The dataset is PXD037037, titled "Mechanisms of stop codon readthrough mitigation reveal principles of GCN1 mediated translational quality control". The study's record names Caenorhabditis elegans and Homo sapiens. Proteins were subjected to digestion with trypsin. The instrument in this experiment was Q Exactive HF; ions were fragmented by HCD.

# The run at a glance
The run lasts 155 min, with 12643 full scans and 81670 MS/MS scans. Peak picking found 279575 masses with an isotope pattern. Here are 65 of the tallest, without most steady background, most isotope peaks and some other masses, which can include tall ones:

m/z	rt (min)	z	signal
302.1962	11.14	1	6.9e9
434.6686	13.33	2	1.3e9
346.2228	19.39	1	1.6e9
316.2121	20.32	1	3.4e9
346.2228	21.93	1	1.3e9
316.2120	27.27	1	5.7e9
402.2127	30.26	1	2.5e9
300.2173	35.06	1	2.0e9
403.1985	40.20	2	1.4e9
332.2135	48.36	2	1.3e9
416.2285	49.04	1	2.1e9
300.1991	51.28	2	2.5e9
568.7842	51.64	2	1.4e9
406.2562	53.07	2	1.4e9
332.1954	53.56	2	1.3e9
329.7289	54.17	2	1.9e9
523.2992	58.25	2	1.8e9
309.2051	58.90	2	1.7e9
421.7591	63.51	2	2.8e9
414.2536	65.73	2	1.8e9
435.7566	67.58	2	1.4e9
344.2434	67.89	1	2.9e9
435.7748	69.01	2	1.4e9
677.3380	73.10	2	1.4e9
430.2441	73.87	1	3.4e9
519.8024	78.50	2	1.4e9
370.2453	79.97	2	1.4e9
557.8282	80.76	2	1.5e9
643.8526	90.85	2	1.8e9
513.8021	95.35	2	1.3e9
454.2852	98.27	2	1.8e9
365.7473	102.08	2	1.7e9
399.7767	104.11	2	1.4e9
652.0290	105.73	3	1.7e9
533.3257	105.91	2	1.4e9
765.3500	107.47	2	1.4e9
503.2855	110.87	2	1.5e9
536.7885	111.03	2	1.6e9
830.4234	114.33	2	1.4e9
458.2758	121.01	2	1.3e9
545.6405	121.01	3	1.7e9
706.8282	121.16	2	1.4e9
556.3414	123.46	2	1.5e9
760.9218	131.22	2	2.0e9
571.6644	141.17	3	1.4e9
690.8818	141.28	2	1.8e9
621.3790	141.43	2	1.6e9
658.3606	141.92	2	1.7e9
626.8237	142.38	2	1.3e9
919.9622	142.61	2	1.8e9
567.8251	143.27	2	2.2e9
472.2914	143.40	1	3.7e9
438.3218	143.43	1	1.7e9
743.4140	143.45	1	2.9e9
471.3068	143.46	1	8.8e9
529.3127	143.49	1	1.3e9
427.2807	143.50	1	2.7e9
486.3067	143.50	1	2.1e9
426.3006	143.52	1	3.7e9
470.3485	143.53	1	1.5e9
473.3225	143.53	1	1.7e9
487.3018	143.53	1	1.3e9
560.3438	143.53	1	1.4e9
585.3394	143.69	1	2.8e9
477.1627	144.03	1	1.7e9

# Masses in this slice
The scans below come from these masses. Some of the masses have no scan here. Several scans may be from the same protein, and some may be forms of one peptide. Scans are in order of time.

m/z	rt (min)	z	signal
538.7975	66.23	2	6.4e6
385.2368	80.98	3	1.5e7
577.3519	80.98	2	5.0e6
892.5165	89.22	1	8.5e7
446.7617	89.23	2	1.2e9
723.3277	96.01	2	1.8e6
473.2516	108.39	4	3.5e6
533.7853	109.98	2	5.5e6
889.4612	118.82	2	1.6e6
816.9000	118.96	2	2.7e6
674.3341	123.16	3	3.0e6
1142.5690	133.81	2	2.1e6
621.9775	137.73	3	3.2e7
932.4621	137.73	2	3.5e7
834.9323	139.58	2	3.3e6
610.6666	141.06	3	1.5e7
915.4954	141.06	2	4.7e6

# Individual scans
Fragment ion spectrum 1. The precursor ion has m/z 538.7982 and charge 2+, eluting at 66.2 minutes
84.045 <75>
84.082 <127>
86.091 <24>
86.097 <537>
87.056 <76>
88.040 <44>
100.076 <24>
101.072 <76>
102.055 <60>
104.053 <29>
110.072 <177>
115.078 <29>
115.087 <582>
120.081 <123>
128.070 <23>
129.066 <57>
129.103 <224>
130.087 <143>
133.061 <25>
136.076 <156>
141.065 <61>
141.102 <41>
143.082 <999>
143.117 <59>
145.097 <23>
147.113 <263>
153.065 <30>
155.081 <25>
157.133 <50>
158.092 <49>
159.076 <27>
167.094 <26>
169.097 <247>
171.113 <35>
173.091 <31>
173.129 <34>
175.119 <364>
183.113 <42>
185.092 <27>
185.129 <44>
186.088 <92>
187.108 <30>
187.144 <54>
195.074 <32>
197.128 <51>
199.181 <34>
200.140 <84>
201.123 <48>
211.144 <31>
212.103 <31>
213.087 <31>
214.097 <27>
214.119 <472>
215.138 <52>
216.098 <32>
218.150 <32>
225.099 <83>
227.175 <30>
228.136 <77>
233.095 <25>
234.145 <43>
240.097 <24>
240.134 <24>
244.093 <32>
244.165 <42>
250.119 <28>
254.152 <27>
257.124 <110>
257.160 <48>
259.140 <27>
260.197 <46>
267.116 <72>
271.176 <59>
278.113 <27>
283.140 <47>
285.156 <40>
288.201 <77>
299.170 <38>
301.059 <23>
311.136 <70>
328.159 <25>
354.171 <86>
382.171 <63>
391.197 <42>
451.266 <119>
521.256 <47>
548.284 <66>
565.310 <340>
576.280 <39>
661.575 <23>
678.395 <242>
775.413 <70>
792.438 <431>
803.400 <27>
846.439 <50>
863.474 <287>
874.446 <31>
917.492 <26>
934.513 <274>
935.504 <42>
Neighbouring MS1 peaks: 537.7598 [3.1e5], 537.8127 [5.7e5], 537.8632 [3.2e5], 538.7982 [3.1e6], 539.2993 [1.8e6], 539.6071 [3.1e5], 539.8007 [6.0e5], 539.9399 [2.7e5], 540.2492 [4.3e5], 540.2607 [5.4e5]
Annotation: 175.12 y1 | 288.20 y2 | 451.27 y3 | 565.31 y4 | 678.40 y5 | 792.44 y6 | 863.47 y7 | 934.51 y8 | 143.08 b2 | 214.12 b3 | 285.16 b4 | 158.09 y1-NH3 | 271.18 y2-NH3 | 548.28 y4-NH3 | 775.41 y6-NH3 | 917.49 y8-NH3 | 382.17 b5-NH3 | 115.09 a2 | 257.16 a4 | 186.09 int AN | 200.14 int NL-CO | 228.14 int NL | 250.12 int NY-CO | 257.12 int AAN | 278.11 int NY | 299.17 int ANL | 328.16 int AAAN | 391.20 int LNY | 86.10 immonium L/I | 87.06 immonium N | 136.08 immonium Y
ID: AAAANLNYIR
ID confidence: 0.99

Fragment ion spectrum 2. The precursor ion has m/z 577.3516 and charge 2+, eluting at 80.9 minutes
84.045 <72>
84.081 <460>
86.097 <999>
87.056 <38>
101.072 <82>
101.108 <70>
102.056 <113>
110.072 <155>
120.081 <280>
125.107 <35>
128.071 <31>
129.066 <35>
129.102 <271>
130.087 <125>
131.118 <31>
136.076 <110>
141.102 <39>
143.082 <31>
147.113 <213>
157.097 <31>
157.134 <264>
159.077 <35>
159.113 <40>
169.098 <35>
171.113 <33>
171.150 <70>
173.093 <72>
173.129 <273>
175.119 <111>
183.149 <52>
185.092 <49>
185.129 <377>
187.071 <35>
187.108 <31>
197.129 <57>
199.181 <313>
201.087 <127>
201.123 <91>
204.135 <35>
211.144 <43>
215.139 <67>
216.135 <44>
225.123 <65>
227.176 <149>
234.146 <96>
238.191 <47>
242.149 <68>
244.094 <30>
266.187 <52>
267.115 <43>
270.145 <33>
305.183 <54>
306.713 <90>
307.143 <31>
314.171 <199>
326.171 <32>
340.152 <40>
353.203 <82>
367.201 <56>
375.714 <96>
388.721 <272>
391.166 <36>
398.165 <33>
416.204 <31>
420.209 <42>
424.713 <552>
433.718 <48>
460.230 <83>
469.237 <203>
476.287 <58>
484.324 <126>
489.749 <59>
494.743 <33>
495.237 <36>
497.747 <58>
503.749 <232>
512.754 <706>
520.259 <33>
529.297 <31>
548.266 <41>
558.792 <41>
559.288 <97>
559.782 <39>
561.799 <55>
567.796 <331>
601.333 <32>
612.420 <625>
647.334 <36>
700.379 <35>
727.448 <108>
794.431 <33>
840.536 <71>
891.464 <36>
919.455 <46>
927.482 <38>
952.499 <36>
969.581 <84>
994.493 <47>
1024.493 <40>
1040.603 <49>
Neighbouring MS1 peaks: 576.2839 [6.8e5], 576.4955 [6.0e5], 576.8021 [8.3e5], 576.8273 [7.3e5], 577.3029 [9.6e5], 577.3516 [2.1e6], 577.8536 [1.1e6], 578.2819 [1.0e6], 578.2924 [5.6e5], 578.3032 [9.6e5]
Annotation: 147.11 y1 | 612.42 y5 | 306.71 y5^2 | 727.45 y6 | 840.54 y7 | 969.58 y8 | 1040.60 y9 | 185.13 b2 | 314.17 b3 | 129.10 y1-H2O | 130.09 y1-NH3 | 476.29 y8-H2O^2 | 157.13 a2 | 326.17 int LDP | 84.05 immonium E-H2O | 84.08 immonium K-NH3 | 86.10 immonium L/I | 101.11 immonium K | 102.06 immonium E
ID: LAELDPLVRK
ID confidence: 0.99

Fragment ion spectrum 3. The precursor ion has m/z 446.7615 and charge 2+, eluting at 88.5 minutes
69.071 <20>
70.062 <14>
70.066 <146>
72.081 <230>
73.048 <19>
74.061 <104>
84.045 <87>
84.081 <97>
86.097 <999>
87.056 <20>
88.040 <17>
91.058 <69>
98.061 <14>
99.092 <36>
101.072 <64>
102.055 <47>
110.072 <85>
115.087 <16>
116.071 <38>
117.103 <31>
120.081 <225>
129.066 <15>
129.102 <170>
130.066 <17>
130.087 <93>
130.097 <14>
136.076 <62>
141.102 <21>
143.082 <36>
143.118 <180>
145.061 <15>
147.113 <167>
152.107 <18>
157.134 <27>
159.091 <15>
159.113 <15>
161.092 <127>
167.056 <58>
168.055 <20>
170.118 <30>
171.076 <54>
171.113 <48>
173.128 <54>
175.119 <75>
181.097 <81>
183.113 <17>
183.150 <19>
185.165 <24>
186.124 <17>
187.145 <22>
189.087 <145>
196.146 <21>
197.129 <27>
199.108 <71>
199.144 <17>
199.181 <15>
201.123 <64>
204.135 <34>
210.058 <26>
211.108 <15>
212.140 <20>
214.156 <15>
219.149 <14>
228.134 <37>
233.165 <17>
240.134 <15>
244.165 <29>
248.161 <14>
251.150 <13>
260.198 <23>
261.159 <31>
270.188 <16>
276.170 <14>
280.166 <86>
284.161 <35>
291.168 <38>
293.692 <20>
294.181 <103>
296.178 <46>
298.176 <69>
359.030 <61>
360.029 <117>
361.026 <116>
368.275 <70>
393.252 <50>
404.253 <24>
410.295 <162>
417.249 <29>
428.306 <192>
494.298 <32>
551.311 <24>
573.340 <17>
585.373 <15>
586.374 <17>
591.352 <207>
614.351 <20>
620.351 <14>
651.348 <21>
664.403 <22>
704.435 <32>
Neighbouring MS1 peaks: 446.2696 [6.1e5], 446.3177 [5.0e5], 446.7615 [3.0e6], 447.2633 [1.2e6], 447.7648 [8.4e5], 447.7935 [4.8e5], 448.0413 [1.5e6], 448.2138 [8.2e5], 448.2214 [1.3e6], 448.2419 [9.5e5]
Annotation: 147.11 y1 | 294.18 y2 | 393.25 y3 | 494.30 y4 | 591.35 y5 | 296.18 y5^2 | 704.44 y6 | 189.09 b2 | 129.10 y1-H2O | 130.09 y1-NH3 | 276.17 y2-H2O | 573.34 y5-H2O | 171.08 b2-H2O | 284.16 b3-H2O | 74.06 a1 | 161.09 a2 | 171.11 int PT-CO | 173.13 int SI-CO | 181.10 int PT-H2O | 183.11 int SI-H2O | 199.11 int PT | 201.12 int SI | 280.17 int SIP-H2O | 298.18 int SIP | 70.07 immonium P | 72.08 immonium V | 84.08 immonium K-NH3 | 86.10 immonium L/I | 120.08 immonium F
ID: TSIPTVFK
ID confidence: 0.95

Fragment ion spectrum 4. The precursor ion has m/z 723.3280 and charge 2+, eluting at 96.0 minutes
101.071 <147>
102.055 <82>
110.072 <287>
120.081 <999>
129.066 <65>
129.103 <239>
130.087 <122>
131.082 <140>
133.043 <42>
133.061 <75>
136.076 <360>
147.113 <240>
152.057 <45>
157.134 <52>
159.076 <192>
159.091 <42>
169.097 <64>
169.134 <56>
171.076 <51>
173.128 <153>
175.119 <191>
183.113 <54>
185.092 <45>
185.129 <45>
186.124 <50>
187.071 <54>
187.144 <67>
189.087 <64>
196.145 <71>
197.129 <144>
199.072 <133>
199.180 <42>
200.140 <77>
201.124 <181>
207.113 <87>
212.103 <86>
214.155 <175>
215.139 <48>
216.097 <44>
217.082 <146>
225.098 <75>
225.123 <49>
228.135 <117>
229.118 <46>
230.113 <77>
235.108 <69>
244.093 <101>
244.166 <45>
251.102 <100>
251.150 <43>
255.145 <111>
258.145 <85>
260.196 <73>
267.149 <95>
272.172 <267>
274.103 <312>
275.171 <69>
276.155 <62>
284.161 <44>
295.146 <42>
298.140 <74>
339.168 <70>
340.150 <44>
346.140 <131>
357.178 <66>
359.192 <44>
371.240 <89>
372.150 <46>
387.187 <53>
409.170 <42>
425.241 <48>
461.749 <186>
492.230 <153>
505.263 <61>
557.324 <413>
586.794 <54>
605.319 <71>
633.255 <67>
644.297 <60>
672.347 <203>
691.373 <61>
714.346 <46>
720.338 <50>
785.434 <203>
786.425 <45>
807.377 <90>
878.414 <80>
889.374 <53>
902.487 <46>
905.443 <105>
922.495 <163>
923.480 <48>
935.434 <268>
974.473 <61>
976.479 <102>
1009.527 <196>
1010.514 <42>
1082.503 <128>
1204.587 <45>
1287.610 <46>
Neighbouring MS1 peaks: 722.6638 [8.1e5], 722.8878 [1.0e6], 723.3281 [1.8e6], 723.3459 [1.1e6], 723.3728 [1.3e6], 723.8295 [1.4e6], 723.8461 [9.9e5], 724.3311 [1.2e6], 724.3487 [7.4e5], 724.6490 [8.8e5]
Annotation: 147.11 y1 | 276.16 y2 | 492.23 y4 | 605.32 y5 | 720.34 y6 | 807.38 y7 | 878.41 y8 | 935.43 y9 | 1082.50 y10 | 217.08 b2 | 129.10 y1-H2O | 130.09 y1-NH3 | 258.15 y2-H2O | 387.19 y3-H2O | 199.07 b2-H2O | 346.14 b3-H2O | 102.06 a1 | 189.09 a2 | 216.10 int GAS | 274.10 int ASD | 120.08 immonium F
ID: ESFFGASDISEEK
ID confidence: 0.99

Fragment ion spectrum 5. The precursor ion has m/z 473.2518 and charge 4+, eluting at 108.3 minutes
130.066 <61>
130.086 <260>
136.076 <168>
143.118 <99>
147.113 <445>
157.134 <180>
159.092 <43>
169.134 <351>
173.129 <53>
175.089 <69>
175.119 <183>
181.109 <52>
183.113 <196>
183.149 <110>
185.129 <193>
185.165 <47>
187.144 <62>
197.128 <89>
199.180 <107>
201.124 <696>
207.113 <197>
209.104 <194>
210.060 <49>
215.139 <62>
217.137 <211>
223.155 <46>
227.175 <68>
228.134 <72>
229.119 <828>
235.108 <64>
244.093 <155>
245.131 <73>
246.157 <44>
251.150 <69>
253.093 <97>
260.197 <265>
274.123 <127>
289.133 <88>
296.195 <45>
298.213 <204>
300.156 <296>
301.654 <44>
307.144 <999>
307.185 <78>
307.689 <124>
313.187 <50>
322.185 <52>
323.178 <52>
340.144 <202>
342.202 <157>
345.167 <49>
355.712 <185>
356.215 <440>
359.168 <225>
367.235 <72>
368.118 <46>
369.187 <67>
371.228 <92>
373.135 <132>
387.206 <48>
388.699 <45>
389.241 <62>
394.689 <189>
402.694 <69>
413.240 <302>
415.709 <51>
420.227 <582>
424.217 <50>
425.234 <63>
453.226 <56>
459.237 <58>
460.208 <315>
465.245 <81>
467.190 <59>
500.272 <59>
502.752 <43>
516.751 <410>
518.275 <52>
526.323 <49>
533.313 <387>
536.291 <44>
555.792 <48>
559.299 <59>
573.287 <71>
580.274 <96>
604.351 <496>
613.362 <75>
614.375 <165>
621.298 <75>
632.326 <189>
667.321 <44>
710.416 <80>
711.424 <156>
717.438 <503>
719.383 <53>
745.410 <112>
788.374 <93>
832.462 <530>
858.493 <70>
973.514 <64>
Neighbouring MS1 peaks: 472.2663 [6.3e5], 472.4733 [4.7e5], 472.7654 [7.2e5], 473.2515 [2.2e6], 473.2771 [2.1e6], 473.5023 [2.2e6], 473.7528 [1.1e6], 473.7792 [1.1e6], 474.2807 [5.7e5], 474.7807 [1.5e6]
Annotation: 147.11 y1 | 260.20 y2 | 389.24 y3 | 518.28 y4 | 632.33 y5 | 745.41 y6 | 858.49 y7 | 973.51 y8 | 555.79 y9^2 | 719.38 y12^2 | 245.13 b2 | 453.23 b4 | 459.24 b8^2 | 516.75 b9^2 | 573.29 b10^2 | 420.23 b11^3 | 130.09 y1-NH3 | 371.23 y3-H2O | 500.27 y4-H2O | 217.14 a2 | 425.23 a4 | 322.19 int AHL | 340.14 int MAH | 342.20 int DLI | 368.12 int DHD | 373.14 int NEE | 465.25 int HLVD | 467.19 int VDHD
ID: LMAHLVDHDLINEELK
ID confidence: 0.99

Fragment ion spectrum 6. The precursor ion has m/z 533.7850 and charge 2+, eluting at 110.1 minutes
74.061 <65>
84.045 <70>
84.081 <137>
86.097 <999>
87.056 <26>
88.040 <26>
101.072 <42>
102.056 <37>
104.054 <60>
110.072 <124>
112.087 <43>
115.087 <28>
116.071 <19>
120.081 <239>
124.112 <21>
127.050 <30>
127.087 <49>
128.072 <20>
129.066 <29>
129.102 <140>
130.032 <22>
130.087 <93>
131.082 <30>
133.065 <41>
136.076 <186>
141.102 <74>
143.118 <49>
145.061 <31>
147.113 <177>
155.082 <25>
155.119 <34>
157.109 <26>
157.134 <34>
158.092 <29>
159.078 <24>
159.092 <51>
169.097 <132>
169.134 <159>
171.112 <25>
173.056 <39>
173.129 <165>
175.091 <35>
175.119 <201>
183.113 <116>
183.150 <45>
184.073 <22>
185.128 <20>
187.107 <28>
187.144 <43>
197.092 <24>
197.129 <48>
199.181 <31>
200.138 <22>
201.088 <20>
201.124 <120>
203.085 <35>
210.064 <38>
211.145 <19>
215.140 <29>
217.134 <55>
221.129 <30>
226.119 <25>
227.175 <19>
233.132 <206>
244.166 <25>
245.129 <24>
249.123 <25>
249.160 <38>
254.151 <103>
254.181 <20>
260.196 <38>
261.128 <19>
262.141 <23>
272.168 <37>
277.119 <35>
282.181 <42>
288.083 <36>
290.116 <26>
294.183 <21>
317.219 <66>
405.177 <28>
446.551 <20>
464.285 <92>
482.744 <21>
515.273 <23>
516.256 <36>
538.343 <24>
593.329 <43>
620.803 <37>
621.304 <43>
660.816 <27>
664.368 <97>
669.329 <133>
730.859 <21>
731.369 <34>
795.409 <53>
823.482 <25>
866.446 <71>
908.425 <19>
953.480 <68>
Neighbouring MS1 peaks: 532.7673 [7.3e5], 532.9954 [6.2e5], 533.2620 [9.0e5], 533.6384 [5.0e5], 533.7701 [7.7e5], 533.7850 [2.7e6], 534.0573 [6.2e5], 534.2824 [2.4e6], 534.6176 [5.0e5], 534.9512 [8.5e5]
Annotation: 147.11 y1 | 260.20 y2 | 317.22 y3 | 464.29 y4 | 593.33 y5 | 664.37 y6 | 795.41 y7 | 866.45 y8 | 953.48 y9 | 201.12 b2 | 129.10 y1-H2O | 130.09 y1-NH3 | 183.11 b2-H2O | 254.15 b3-H2O | 173.13 a2 | 244.17 a3 | 131.08 int SA-CO | 143.12 int GL-CO | 159.08 int SA | 171.11 int GL | 175.09 int AM-CO | 201.09 int AE | 203.09 int AM | 249.12 int EF-CO | 277.12 int EF | 290.12 int SAM | 405.18 int AEFG | 84.05 immonium E-H2O | 84.08 immonium K-NH3 | 86.10 immonium L/I | 102.06 immonium E | 104.05 immonium M | 120.08 immonium F
ID: LSAMAEFGLK
ID confidence: 0.99

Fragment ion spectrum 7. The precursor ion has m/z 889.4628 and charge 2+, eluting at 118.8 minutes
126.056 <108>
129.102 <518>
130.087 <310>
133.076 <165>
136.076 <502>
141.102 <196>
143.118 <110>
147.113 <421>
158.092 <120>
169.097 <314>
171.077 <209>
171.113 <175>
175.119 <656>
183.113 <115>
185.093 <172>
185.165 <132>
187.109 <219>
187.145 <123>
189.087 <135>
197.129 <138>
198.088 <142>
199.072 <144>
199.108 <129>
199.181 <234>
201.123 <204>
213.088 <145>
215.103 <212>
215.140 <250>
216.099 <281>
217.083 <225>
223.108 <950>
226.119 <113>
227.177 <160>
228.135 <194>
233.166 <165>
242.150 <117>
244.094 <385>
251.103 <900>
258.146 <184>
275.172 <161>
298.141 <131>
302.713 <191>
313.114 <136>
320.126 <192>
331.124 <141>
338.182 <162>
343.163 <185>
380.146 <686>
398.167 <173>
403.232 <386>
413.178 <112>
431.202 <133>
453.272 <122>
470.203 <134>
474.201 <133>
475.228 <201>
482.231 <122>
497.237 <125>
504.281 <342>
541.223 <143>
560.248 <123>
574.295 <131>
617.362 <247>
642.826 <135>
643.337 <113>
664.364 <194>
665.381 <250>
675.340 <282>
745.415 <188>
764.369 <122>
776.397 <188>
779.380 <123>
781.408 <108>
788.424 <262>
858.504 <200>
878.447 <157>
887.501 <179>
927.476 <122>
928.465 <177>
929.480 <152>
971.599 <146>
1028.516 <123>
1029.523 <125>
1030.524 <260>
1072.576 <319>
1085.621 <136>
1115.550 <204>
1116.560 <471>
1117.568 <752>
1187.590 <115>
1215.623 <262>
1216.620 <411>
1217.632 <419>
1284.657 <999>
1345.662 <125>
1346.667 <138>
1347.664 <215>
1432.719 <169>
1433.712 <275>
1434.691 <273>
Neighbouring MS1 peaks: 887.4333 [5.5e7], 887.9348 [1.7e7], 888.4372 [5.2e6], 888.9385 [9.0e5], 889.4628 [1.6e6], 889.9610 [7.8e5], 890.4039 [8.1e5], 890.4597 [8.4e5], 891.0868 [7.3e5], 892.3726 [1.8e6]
Annotation: 147.11 y1 | 275.17 y2 | 403.23 y4 | 504.28 y5 | 617.36 y6 | 745.42 y7 | 858.50 y8 | 971.60 y9 | 1085.62 y10 | 320.13 b3 | 1432.72 b14 | 129.10 y1-H2O | 130.09 y1-NH3 | 258.15 y2-NH3 | 1433.71 b14 isotope
ID: FGDTGNTNLLQLTGAQK
ID confidence: 0.90

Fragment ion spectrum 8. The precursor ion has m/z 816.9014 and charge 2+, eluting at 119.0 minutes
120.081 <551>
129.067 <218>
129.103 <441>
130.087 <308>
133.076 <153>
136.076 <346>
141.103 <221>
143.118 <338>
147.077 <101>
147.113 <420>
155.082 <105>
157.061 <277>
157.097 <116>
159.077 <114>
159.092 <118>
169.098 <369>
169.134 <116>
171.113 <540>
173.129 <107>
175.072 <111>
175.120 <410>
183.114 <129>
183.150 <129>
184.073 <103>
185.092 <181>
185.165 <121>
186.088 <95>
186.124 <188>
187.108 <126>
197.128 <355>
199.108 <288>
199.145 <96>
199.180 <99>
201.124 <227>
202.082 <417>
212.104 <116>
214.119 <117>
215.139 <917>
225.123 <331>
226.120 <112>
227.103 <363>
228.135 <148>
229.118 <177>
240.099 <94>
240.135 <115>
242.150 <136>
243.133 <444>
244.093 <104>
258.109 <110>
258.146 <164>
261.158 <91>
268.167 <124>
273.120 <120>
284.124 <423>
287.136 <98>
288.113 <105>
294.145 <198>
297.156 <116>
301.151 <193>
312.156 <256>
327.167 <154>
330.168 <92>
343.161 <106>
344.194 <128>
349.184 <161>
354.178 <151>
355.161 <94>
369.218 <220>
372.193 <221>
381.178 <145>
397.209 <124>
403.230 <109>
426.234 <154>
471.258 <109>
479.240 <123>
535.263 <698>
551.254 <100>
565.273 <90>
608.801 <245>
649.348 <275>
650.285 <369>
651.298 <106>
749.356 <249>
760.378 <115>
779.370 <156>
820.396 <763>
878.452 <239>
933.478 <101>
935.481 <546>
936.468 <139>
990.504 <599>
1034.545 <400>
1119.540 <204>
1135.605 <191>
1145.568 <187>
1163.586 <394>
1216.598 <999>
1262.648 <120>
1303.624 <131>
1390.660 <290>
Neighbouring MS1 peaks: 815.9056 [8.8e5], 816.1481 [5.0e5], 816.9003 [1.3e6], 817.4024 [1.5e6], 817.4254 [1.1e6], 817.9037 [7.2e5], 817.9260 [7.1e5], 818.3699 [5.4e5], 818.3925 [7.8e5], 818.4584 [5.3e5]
Annotation: 175.12 y1 | 349.18 y3 | 535.26 y4 | 650.29 y5 | 749.36 y6 | 820.40 y7 | 933.48 y8 | 990.50 y9 | 1119.54 y10 | 1216.60 y11 | 608.80 y11^2 | 1303.62 y12 | 1390.66 y13 | 243.13 b2 | 330.17 b3 | 225.12 b2-H2O | 312.16 b3-H2O | 215.14 a2 | 242.15 int GIA | 284.12 int PEG | 397.21 int PEGI | 159.09 immonium W
ID: ELSSPEGIAVDWSSR
ID confidence: 0.99

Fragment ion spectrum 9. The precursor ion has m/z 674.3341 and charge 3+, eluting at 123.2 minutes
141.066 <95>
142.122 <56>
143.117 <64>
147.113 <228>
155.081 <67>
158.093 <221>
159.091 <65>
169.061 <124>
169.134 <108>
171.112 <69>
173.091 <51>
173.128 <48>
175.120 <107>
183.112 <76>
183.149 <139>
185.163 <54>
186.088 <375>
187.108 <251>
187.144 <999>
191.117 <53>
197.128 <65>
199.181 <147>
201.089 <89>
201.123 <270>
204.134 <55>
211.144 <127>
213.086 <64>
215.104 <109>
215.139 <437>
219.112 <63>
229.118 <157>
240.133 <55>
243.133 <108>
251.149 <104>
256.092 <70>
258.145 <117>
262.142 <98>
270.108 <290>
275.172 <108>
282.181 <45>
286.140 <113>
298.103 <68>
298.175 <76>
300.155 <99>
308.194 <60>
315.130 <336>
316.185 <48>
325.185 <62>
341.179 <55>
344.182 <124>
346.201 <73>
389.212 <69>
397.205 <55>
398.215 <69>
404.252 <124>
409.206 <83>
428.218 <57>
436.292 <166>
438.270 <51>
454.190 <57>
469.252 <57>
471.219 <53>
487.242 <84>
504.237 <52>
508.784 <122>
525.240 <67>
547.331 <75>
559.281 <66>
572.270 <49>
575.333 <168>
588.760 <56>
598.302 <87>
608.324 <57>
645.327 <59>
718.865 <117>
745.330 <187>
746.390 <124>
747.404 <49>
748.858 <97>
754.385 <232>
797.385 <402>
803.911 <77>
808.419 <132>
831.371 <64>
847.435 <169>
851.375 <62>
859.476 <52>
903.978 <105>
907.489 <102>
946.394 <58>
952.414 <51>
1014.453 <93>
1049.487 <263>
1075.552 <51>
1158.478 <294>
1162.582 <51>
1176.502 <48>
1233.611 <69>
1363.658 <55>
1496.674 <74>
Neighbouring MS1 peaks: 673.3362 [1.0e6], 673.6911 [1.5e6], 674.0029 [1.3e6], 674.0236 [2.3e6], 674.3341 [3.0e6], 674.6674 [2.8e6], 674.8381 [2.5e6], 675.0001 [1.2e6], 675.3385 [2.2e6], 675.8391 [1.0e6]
Annotation: 147.11 y1 | 262.14 y2 | 409.21 y3 | 572.27 y4 | 831.37 y6 | 946.39 y7 | 1158.48 y9 | 748.86 y12^2 | 797.39 y13^2 | 186.09 b2 | 315.13 b3 | 428.22 b4 | 169.06 b2-NH3 | 298.10 b3-NH3 | 158.09 a2 | 308.19 int LPP | 341.18 int KPD | 436.29 int PPLK
ID: NAELPPLKPDDMQYFDK
ID confidence: 0.90

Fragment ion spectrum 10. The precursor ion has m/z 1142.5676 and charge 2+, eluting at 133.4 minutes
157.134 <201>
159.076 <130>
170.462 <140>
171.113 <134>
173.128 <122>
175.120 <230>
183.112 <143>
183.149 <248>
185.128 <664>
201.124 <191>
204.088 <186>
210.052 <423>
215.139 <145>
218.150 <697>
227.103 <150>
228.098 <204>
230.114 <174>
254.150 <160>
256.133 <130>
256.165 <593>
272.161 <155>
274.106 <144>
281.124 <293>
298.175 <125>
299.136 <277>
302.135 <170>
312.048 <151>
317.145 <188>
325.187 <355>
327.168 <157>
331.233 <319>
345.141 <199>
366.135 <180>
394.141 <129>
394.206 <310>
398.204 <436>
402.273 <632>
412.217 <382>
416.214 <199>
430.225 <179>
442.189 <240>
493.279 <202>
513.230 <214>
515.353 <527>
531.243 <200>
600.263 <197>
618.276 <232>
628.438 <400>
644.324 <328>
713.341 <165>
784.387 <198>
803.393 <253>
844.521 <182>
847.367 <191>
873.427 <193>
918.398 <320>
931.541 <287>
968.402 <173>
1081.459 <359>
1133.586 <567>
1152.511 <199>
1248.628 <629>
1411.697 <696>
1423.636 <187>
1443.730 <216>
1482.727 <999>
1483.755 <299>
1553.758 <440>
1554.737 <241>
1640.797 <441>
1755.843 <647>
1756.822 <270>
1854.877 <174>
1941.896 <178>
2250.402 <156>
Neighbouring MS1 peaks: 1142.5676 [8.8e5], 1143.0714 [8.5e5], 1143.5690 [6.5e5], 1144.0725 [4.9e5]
Annotation: 218.15 y2 | 331.23 y3 | 402.27 y4 | 515.35 y5 | 628.44 y6 | 844.52 y8 | 931.54 y9 | 1133.59 y11 | 1248.63 y12 | 1411.70 y13 | 1482.73 y14 | 1553.76 y15 | 1640.80 y16 | 1755.84 y17 | 1854.88 y18 | 1941.90 y19 | 185.13 b2 | 256.17 b3 | 430.23 b5 | 644.32 b7 | 873.43 b10 | 201.12 y2-NH3 | 325.19 b4-H2O | 412.22 b5-H2O | 713.34 b8-H2O | 784.39 b9-H2O | 157.13 a2 | 159.08 int AS | 230.11 int AAS | 302.14 int SVD | 317.15 int AASS | 345.14 int DSAA
ID: IAASSVDSAAYDSDSSEILAIAK
ID confidence: 0.99

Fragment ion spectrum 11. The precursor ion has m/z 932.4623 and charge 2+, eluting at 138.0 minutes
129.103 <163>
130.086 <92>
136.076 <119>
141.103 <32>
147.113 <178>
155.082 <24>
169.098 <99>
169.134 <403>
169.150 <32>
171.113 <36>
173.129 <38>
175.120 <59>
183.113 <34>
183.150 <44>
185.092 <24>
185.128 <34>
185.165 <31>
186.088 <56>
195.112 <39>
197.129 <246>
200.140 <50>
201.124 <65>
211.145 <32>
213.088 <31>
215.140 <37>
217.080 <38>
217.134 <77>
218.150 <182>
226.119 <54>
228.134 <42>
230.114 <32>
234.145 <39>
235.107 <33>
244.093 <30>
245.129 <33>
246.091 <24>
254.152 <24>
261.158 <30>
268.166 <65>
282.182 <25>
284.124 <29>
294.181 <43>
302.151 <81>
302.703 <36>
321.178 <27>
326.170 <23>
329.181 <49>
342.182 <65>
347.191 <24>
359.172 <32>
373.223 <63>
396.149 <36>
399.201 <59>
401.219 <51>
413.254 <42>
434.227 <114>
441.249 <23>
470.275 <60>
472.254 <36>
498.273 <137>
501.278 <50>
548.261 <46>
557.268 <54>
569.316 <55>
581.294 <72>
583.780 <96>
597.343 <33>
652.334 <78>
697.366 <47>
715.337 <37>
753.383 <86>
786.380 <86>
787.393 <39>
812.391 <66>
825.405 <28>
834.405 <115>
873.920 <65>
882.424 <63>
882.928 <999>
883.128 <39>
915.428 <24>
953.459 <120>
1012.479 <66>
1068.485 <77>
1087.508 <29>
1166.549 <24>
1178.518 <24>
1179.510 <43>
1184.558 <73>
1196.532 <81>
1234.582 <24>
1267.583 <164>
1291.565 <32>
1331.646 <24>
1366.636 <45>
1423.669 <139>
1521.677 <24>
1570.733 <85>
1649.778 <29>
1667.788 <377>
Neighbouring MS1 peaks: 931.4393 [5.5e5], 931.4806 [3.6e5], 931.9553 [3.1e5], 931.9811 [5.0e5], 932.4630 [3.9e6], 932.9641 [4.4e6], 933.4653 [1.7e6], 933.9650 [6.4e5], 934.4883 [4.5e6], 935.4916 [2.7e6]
Annotation: 147.11 y1 | 218.15 y2 | 347.19 y3 | 434.23 y4 | 581.29 y5 | 652.33 y6 | 753.38 y7 | 882.42 y8 | 953.46 y9 | 1068.49 y10 | 1196.53 y11 | 1267.58 y12 | 1366.64 y13 | 1423.67 y14 | 1570.73 y15 | 1667.79 y16 | 834.41 y16^2 | 882.93 y17^2 | 197.13 b2 | 294.18 b3 | 441.25 b4 | 498.27 b5 | 597.34 b6 | 129.10 y1-H2O | 130.09 y1-NH3 | 200.14 y2-H2O | 201.12 y2-NH3 | 329.18 y3-H2O | 1178.52 y11-H2O | 1179.51 y11-NH3 | 1649.78 y16-H2O | 825.41 y16-H2O^2 | 873.92 y17-H2O^2 | 169.13 a2 | 413.25 a4 | 470.28 a5 | 171.11 int VA | 195.11 int PP | 217.08 int SE | 217.13 int PF-CO | 228.13 int GVA | 235.11 int FS | 244.09 int QD | 245.13 int PF | 302.15 int PFG | 342.18 int PPF | 399.20 int PPFG | 401.22 int PFGV | 472.25 int PFGVA
ID: VPPFGVAQDAETAFSEAK
ID confidence: 0.99

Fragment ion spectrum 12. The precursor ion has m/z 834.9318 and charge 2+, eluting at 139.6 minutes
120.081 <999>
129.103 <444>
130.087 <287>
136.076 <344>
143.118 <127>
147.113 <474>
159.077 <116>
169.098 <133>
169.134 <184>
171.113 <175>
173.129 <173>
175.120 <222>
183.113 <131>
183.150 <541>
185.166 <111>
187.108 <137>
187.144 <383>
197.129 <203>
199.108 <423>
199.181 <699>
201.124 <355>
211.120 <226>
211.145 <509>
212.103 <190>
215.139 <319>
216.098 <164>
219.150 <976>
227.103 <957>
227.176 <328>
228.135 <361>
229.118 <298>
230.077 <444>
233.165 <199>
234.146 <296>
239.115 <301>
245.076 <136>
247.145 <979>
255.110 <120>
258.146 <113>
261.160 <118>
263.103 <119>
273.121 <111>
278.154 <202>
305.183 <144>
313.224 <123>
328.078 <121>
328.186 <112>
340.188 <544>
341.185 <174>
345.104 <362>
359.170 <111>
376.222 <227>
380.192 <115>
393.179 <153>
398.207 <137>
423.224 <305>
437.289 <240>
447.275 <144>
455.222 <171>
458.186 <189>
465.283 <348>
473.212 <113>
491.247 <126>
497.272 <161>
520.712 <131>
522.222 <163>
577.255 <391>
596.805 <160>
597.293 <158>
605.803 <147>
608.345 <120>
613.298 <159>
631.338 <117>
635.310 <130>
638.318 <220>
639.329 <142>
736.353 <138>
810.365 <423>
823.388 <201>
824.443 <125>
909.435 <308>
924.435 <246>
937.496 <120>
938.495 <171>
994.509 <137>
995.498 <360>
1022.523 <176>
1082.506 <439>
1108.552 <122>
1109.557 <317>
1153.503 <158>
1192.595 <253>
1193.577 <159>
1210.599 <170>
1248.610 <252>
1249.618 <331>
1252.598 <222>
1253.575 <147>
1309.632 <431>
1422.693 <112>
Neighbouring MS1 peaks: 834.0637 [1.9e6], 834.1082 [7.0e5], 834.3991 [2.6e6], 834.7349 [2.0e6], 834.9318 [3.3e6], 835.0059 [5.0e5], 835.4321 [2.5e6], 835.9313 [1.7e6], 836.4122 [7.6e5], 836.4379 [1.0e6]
Annotation: 147.11 y1 | 278.15 y2 | 393.18 y3 | 522.22 y4 | 635.31 y5 | 736.35 y6 | 823.39 y7 | 924.44 y8 | 1082.51 y10 | 1309.63 y13 | 247.15 b2 | 129.10 y1-H2O | 130.09 y1-NH3 | 219.15 a2 | 228.14 int IGG | 258.15 int GLS | 120.08 immonium F
ID: VFIGGLSATSTLEDMK
ID confidence: 0.99

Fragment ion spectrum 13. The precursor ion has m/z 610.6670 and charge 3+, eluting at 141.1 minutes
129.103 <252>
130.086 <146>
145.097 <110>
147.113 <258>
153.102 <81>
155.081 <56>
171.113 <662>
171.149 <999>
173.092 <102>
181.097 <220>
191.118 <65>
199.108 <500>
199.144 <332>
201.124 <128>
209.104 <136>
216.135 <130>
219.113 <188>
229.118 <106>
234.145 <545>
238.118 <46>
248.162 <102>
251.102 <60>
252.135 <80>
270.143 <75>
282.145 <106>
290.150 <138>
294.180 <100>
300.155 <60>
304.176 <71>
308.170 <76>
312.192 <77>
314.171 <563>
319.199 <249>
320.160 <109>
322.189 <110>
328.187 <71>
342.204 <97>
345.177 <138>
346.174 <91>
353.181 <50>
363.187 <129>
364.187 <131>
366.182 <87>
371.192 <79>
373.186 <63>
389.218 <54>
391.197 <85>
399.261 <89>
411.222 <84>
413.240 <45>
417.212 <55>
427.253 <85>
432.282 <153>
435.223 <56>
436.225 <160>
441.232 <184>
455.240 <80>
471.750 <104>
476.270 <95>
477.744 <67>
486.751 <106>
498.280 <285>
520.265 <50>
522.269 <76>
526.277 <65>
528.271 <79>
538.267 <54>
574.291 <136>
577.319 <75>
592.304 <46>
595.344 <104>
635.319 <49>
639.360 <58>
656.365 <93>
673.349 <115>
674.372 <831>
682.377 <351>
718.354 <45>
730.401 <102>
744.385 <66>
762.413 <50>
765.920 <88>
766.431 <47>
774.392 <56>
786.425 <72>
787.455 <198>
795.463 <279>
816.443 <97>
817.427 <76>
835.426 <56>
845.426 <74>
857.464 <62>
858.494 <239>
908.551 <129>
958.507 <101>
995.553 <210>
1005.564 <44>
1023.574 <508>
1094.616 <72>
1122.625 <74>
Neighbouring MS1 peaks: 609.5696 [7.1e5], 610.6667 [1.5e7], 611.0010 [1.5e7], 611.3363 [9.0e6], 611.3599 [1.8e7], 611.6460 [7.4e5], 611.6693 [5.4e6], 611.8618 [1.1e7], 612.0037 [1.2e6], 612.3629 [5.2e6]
Annotation: 147.11 y1 | 234.15 y2 | 363.19 y3 | 476.27 y4 | 577.32 y5 | 674.37 y6 | 787.46 y7 | 858.49 y8 | 995.55 y9 | 498.28 y9^2 | 1094.62 y10 | 730.40 y13^2 | 765.92 y14^2 | 816.44 y15^2 | 199.11 b2 | 300.16 b3 | 371.19 b4 | 486.75 b9^2 | 522.27 b10^2 | 129.10 y1-H2O | 130.09 y1-NH3 | 216.14 y2-H2O | 345.18 y3-H2O | 173.09 y3-H2O^2 | 656.37 y6-H2O | 181.10 b2-H2O | 282.15 b3-H2O | 353.18 b4-H2O | 718.35 b7-H2O | 817.43 b8-H2O | 477.74 b9-H2O^2 | 171.11 a2 | 191.12 int AF-CO | 209.10 int HA | 219.11 int AF | 252.14 int PTA-H2O | 270.14 int PTA | 290.15 int AFA | 294.18 int IPT-H2O | 308.17 int VHA | 312.19 int IPT | 320.16 int TAF | 322.19 int HAI | 366.18 int FAF | 391.20 int TAFA | 417.21 int PTAF | 441.23 int PTLE | 455.24 int AFVH | 635.32 int PTAFAF
ID: TPTAFAFVHAIPTLESK
ID confidence: 0.99
Likely interfering peptide: VVDLISYIATK, 2+, precursor 611.36. Ions: 199.14 b2 | 248.16 y2 | 314.17 b3 | 319.20 y3 | 427.25 b4 | 432.28 y4 | 595.34 y5 | 682.38 y6 | 795.46 y7 | 908.55 y8 | 1023.57 y9

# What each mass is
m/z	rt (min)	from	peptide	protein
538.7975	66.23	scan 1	AAAANLNYIR	suca-1
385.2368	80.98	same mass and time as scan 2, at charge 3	LAELDPLVRK	DNA polymerase V (Q21210)
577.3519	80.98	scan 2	LAELDPLVRK	DNA polymerase V (Q21210)
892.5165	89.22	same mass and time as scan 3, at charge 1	TSIPTVFK	try-16
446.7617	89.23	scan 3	TSIPTVFK	try-16
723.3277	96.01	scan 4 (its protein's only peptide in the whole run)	ESFFGASDISEEK	arrd-17 (rests on one peptide)
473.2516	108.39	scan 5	LMAHLVDHDLINEELK	26S proteasome non-ATPase regulatory subunit 5 (Q20058)
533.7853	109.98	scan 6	LSAMAEFGLK	slc-30a9
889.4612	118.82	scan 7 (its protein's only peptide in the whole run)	FGDTGNTNLLQLTGAQK	umps-1 (rests on one peptide)
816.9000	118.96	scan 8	ELSSPEGIAVDWSSR	nid-1
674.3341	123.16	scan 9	NAELPPLKPDDMQYFDK	sftb-1
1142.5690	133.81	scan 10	IAASSVDSAAYDSDSSEILAIAK	DNA polymerase V (Q21210)
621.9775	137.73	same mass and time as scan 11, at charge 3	VPPFGVAQDAETAFSEAK	suca-1
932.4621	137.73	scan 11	VPPFGVAQDAETAFSEAK	suca-1
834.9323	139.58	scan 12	VFIGGLSATSTLEDMK	msi-1
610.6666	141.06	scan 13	TPTAFAFVHAIPTLESK	DNA polymerase V (Q21210)
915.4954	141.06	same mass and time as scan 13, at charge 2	TPTAFAFVHAIPTLESK	DNA polymerase V (Q21210)

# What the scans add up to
- Scans 1 and 11: 2 peptides of Succinate--CoA ligase [ADP-forming] subunit beta, mitochondrial (suca-1, P53588). These scans cover residues 42-59 and 275-284 of its 435 residues.
- Scans 2, 10 and 13: 3 peptides of DNA polymerase V (CELE_K04C2.2, Q21210). These scans cover residues 14-23, 498-520 and 548-564 of its 990 residues.